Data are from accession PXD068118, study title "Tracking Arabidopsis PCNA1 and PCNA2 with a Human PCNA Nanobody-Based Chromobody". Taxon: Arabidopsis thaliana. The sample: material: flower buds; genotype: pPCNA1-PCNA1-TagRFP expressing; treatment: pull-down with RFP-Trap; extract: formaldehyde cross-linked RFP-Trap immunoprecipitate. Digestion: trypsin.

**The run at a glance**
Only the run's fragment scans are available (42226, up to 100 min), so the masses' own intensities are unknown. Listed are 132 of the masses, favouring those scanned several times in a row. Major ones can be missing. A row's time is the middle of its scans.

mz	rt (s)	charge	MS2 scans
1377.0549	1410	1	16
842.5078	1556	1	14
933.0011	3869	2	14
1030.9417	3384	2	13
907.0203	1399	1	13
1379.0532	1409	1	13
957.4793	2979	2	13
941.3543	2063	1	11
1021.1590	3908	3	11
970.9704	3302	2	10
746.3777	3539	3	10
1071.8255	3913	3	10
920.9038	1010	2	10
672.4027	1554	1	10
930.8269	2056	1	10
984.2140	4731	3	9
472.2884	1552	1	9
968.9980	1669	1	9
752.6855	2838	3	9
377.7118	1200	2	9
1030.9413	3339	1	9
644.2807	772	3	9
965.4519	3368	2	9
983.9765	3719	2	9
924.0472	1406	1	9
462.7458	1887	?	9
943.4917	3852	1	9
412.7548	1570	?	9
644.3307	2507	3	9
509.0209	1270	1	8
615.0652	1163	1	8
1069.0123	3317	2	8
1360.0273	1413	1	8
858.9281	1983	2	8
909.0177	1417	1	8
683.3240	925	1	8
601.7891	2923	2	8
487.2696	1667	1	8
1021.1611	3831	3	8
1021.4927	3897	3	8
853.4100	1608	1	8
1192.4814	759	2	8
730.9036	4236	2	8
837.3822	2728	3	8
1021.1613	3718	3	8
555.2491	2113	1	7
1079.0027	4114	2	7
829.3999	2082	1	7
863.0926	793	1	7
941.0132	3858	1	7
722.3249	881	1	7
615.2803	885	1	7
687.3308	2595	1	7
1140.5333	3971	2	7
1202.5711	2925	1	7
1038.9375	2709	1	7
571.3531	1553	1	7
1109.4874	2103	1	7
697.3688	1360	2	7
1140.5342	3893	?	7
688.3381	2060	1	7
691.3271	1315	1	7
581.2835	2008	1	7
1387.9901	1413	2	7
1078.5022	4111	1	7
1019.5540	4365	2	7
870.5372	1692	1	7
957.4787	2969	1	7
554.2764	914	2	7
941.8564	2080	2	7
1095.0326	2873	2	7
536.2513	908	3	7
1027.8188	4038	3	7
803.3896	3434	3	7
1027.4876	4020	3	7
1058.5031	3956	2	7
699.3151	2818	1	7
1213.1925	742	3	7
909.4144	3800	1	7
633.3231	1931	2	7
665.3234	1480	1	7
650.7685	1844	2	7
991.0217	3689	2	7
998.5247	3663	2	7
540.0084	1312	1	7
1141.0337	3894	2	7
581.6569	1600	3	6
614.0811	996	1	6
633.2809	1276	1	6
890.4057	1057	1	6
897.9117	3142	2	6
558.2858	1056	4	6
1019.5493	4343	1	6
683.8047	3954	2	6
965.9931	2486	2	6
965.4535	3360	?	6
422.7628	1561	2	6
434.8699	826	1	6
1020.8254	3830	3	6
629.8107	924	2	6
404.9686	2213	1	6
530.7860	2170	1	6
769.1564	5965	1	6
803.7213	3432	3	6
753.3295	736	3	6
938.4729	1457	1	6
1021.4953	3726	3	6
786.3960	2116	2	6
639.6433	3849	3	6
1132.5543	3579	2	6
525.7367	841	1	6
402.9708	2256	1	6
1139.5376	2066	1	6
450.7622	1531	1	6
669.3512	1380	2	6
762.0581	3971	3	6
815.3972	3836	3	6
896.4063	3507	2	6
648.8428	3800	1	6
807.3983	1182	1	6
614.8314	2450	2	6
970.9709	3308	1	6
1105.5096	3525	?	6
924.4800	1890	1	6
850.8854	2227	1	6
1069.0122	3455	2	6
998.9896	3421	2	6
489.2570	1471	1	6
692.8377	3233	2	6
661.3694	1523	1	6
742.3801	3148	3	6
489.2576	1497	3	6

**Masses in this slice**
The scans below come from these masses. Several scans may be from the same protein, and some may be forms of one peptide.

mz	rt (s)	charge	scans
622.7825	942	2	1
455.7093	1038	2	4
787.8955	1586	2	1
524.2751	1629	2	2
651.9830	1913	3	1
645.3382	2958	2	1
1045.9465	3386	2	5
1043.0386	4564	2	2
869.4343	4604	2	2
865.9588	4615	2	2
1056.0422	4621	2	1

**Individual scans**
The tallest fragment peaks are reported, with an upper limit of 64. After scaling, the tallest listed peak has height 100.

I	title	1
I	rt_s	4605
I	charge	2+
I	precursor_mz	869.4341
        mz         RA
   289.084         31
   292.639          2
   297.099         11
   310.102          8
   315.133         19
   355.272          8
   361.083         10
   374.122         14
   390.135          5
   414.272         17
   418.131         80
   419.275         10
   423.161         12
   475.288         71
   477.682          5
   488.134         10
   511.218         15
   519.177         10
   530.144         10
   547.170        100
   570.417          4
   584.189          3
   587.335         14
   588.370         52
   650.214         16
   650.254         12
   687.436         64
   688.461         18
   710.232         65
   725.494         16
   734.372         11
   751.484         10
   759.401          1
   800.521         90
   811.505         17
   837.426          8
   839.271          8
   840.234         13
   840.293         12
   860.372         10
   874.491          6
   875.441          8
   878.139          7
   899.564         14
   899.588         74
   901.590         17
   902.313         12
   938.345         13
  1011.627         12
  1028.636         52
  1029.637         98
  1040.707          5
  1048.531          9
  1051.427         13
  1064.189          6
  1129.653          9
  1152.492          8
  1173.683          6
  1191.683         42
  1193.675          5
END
Fragment annotation: 475.29 = y5, 588.37 = y6, 687.44 = y7, 800.52 = y8, 899.59 = y9, 1028.64 = y10, 1191.68 = y11, 289.08 = b2, 418.13 = b3, 547.17 = b4, 710.23 = b5, 839.27 = b6, 938.35 = b7, 1051.43 = b8, 1173.68 = y11-H2O, 390.14 = a3, 519.18 = a4
Putative IDs:
1. [Acetyl]-MDEEYEVIVLGTGLK (very strong, 99%)
From: Guanosine nucleotide diphosphate dissociation inhibitor 2 (GDI2, O24653) (or a close relative)

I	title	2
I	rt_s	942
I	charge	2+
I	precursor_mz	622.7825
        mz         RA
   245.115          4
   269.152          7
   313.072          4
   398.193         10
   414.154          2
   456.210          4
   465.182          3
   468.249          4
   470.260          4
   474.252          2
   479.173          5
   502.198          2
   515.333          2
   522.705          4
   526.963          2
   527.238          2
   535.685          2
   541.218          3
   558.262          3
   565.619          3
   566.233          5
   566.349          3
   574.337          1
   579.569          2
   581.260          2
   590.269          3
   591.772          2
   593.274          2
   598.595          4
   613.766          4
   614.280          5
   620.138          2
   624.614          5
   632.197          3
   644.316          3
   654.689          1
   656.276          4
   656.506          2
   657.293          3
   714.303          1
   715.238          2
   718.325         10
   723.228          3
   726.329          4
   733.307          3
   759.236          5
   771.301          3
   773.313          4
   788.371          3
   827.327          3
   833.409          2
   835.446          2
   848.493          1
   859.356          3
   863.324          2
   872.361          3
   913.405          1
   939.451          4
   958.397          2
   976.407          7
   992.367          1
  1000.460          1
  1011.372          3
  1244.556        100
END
Fragment annotation: 245.12 = y2, 474.25 = y4, 718.33 = y6, 976.41 = y8, 269.15 = b2, 398.19 = b3, 527.24 = b4, 656.28 = b5, 771.30 = b6, 872.36 = b7, 1000.46 = b8, 958.40 = y8-H2O, 613.77 = precursor-H2O++, 1244.56 = precursor
Putative IDs:
1. [Delta:H(2)C(2)]-IEEEEDTKPE (moderate, 80%)
From: Proliferating cell nuclear antigen 2 (PCNA2, Q9ZW35), if the peptide is right

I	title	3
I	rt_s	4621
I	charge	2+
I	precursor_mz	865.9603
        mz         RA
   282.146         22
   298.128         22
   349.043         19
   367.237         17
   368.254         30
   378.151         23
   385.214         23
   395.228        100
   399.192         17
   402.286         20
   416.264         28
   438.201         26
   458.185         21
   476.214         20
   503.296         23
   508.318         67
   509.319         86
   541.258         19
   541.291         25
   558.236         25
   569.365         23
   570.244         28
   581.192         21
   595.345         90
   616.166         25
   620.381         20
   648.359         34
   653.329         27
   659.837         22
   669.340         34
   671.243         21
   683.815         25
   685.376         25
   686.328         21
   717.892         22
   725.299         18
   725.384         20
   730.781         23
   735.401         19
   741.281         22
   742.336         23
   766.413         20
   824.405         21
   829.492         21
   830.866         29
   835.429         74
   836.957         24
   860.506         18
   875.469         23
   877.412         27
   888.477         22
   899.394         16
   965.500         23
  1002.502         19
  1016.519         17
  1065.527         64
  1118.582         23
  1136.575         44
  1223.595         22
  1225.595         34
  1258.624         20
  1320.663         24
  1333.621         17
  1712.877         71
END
Fragment annotation: 835.43 = y7, 1065.53 = y9, 1136.58 = y10, 1223.60 = y11, 725.38 = y13++, 282.15 = b3, 395.23 = b4, 508.32 = b5, 595.35 = b6, 659.84 = y12-H2O++, 766.41 = y14-NH3++, 648.36 = b7-H2O, 367.24 = a4
Putative IDs:
1. Q[Ammonia-loss]AVLLSATEASEM[Oxidation]ILR (very weak, 35%)
From: T-complex protein 1 subunit beta (CCT2, Q940P8), if the peptide is right

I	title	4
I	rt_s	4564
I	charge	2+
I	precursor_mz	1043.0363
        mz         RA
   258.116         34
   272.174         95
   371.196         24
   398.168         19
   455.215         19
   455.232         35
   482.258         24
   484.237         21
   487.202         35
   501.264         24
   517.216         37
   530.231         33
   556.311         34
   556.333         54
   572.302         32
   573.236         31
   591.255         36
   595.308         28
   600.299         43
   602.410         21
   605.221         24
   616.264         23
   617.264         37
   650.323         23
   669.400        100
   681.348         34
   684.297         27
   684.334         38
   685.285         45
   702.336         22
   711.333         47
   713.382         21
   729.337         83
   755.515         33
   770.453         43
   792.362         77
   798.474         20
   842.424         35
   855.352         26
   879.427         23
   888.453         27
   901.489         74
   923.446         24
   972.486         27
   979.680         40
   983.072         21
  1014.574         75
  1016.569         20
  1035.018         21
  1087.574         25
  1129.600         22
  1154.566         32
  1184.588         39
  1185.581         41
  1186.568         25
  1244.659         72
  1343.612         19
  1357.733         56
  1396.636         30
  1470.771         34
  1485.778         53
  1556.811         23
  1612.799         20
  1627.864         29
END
Fragment annotation: 272.17 = y2, 556.31 = y5, 669.40 = y6, 770.45 = y7, 901.49 = y8, 1014.57 = y9, 1485.78 = y13, 1556.81 = y14, 1627.86 = y15, 371.20 = b4, 600.30 = b7, 729.34 = b8, 842.42 = b9, 1184.59 = b12, 711.33 = b8-H2O, 572.30 = a7, 1185.58 = b12 M+1
Putative IDs:
1. AGELSAAEIDNLMTIVANPR (strong, 95%)
From: Small ribosomal subunit protein uS13z/uS13y/uS13x (RPS18A, P34788)

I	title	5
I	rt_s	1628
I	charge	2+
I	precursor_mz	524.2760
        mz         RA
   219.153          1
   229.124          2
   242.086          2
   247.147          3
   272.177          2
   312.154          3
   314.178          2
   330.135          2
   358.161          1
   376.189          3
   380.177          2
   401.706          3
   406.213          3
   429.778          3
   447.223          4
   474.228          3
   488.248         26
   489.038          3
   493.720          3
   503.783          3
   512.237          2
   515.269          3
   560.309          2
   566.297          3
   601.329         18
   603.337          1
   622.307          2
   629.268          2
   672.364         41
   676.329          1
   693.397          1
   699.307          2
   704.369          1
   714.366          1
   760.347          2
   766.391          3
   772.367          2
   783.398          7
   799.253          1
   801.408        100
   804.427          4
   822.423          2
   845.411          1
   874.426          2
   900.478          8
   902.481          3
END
Fragment annotation: 272.18 = y2, 488.25 = y4, 601.33 = y5, 672.36 = y6, 801.41 = y7, 900.48 = y8, 247.15 = b2, 376.19 = b3, 447.22 = b4, 560.31 = b5, 783.40 = y7-H2O, 219.15 = a2, 515.27 = precursor-H2O++
Putative IDs:
1. FVEALSEPR (very strong, 99%)
From: Catalase-1 (CAT1, Q96528)

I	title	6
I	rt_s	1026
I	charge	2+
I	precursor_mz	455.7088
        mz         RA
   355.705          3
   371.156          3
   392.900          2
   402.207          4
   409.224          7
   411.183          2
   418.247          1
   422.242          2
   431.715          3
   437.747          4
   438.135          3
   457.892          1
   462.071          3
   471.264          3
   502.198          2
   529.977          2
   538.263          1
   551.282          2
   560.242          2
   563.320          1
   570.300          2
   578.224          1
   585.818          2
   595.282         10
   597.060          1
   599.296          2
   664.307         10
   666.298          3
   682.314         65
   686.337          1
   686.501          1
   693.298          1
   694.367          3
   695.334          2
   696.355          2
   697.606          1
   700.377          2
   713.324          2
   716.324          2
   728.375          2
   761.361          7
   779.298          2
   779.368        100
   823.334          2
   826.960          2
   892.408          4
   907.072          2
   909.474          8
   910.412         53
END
Fragment annotation: 409.22 = y3, 538.26 = y4, 595.28 = y5, 682.31 = y6, 779.37 = y7, 502.20 = b5, 664.31 = y6-H2O, 761.36 = y7-H2O, 910.41 = precursor, 371.16 = internal PSGE
Putative IDs:
1. MPSGEFSR (very strong, 99%)
From: Proliferating cell nuclear antigen 2 (PCNA2, Q9ZW35)

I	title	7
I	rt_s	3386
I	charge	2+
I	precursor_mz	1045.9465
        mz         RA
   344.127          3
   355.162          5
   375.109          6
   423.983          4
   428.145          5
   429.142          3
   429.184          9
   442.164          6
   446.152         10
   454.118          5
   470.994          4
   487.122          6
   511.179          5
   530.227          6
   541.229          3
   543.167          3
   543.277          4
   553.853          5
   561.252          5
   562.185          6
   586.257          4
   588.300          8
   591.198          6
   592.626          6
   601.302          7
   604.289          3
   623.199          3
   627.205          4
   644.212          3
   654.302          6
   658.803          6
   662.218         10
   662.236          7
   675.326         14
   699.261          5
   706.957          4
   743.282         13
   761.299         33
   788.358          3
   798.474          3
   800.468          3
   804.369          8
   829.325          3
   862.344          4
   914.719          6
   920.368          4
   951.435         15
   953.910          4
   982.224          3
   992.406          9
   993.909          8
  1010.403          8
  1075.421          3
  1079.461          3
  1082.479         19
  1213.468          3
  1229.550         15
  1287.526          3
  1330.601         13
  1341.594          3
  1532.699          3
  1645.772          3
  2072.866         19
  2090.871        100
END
Fragment annotation: 588.30 = y5, 675.33 = y6, 804.37 = y7, 951.44 = y8, 1082.48 = y9, 1229.55 = y10, 1330.60 = y11, 1645.77 = y14, 446.15 = b5, 662.22 = b7, 761.30 = b8, 862.34 = b9, 1287.53 = b12, 428.15 = b5-H2O, 543.17 = b6-H2O, 644.21 = b7-H2O, 743.28 = b8-H2O
Putative IDs:
1. ADDGSDTVTFMFESPTQDK (very strong, 99%)
From: Proliferating cell nuclear antigen 2 (PCNA2, Q9ZW35)

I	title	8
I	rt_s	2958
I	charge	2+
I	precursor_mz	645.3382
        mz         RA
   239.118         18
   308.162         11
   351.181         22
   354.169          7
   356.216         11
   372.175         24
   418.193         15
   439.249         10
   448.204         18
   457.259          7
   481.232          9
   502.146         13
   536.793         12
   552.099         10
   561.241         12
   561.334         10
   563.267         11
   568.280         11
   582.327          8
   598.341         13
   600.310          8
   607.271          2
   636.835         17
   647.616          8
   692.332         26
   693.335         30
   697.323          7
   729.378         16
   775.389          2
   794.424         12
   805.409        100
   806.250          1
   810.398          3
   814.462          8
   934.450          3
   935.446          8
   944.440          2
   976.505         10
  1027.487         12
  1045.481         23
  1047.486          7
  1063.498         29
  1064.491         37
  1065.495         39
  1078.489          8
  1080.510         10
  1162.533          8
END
Fragment annotation: 448.20 = y4, 692.33 = y6, 805.41 = y7, 934.45 = y8, 1063.50 = y9, 356.22 = b3, 598.34 = b5, 729.38 = b6, 1045.48 = y9-H2O, 372.18 = internal IEE
Putative IDs:
1. LIEEIMIGEDK (very strong, 99%)
From: T-complex protein 1 subunit beta (CCT2, Q940P8)

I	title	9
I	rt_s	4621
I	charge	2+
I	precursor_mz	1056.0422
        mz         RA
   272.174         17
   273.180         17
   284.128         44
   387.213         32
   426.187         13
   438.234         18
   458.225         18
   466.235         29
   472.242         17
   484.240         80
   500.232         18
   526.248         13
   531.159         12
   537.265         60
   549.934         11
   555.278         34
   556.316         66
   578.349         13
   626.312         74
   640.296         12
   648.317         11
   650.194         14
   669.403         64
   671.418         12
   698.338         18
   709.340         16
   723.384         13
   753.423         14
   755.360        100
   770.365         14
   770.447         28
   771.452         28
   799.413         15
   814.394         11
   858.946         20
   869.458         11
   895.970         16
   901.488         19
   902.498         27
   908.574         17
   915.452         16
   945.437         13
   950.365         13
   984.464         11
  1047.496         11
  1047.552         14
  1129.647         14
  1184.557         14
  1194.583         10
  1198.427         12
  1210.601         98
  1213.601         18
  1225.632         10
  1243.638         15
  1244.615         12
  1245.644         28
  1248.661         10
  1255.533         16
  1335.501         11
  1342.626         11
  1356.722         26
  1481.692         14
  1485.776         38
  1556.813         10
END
Against scan 4, the neutral mass is about 26.01 Da heavier. Recurring here: scan 4's y2, y5, y6, y7, y8, y13 and y14. Moved by the same mass: that scan's b7 to 626.31, b8 to 755.36, b12 to 1210.60.
Fragment annotation: 272.17 = y2, 556.32 = y5, 669.40 = y6, 770.45 = y7, 901.49 = y8, 1243.64 = y11, 1356.72 = y12, 1485.78 = y13, 1556.81 = y14, 284.13 = b3, 484.24 = b5, 555.28 = b6, 626.31 = b7, 755.36 = b8, 1210.60 = b12, 753.42 = y7-NH3, 1225.63 = y11-H2O, 466.24 = b5-H2O, 537.27 = b6-H2O
Putative IDs:
1. [Delta:H(2)C(2)]-AGELSAAEIDNLMTIVANPR (strong, 90%)
From: Small ribosomal subunit protein uS13z/uS13y/uS13x (RPS18A, P34788)

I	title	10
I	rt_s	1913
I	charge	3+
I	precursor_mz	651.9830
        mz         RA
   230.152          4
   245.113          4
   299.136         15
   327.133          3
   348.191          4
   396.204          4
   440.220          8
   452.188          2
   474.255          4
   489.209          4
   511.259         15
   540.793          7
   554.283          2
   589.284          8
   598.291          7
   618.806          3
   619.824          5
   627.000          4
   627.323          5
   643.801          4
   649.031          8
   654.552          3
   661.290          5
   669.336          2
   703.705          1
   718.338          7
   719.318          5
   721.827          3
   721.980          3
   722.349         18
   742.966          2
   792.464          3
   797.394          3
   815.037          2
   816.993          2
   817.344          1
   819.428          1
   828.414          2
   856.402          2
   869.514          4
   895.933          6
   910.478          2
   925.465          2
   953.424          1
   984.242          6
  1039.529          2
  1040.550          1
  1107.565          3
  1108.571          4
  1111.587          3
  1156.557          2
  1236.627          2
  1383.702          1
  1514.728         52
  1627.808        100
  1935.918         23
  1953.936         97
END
Fragment annotation: 245.11 = y2, 474.26 = y4, 589.28 = y5, 718.34 = y6, 722.35 = y12++, 1514.73 = y13, 1627.81 = y14, 895.93 = y15++, 327.13 = b2, 440.22 = b3, 511.26 = b4, 1107.57 = b9, 554.28 = b9++, 1236.63 = b10, 618.81 = b10++, 299.14 = a2, 1953.94 = precursor, 230.15 = internal TK, 348.19 = internal YLA, 1108.57 = b9 M+1
Putative IDs:
1. YYLAPKIEEEEDTKPE (very strong, 99%)
From: Proliferating cell nuclear antigen 2 (PCNA2, Q9ZW35)

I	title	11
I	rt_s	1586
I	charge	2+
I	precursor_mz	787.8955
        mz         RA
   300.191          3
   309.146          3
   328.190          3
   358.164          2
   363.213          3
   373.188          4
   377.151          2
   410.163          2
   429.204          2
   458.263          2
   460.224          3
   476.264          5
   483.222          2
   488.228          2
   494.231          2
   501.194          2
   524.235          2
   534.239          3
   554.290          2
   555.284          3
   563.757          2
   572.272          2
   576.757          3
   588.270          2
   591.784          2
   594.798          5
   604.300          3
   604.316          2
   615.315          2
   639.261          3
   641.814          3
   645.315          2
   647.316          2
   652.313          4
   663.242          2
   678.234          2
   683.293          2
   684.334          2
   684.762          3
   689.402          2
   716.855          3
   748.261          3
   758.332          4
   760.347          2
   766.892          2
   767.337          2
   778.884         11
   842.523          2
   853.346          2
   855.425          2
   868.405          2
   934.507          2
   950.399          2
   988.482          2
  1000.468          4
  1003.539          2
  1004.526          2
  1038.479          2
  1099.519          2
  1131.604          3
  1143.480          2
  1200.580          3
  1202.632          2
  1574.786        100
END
Fragment annotation: 476.26 = y4, 1003.54 = y9, 1131.60 = y10, 1202.63 = y11, 572.27 = b5, 758.33 = b7, 1000.47 = b9, 1099.52 = b10, 1200.58 = b11, 458.26 = y4-H2O, 591.78 = b11-H2O++, 641.81 = b12-NH3++, 778.88 = precursor-H2O++
Putative IDs:
1. K[Formyl]TDAQADEIVTVEK (weak, 40%)
2. KT[Formyl]DAQADEIVTVEK (very weak, 15%)
3. [Formyl]-KTDAQADEIVTVEK (very weak, 10%)
From: Small ribosomal subunit protein bS20c (RPS20, Q9ASV6), if the peptide is right

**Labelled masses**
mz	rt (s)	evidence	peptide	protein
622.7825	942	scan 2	[Delta:H(2)C(2)]-IEEEEDTKPE (uncertain)	PCNA2, if the peptide is right
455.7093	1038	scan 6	MPSGEFSR	PCNA2
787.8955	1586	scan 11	K[Formyl]TDAQADEIVTVEK (only a guess)	RPS20, if the peptide is right
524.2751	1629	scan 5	FVEALSEPR	CAT1
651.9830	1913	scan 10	YYLAPKIEEEEDTKPE	PCNA2
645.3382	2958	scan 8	LIEEIMIGEDK	CCT2
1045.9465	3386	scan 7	ADDGSDTVTFMFESPTQDK	PCNA2
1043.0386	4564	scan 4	AGELSAAEIDNLMTIVANPR	RPS18A
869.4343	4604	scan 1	[Acetyl]-MDEEYEVIVLGTGLK	GDI2 (or a close relative)
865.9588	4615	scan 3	Q[Ammonia-loss]AVLLSATEASEM[Oxidation]ILR (only a guess)	CCT2, if the peptide is right
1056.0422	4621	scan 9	[Delta:H(2)C(2)]-AGELSAAEIDNLMTIVANPR	RPS18A

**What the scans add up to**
- Scans 6, 7 and 10: 3 peptides of Proliferating cell nuclear antigen 2 (PCNA2, Q9ZW35). These scans cover residues 92-110, 139-146 and 249-264 of its 264 residues. Scan 2 may belong here too.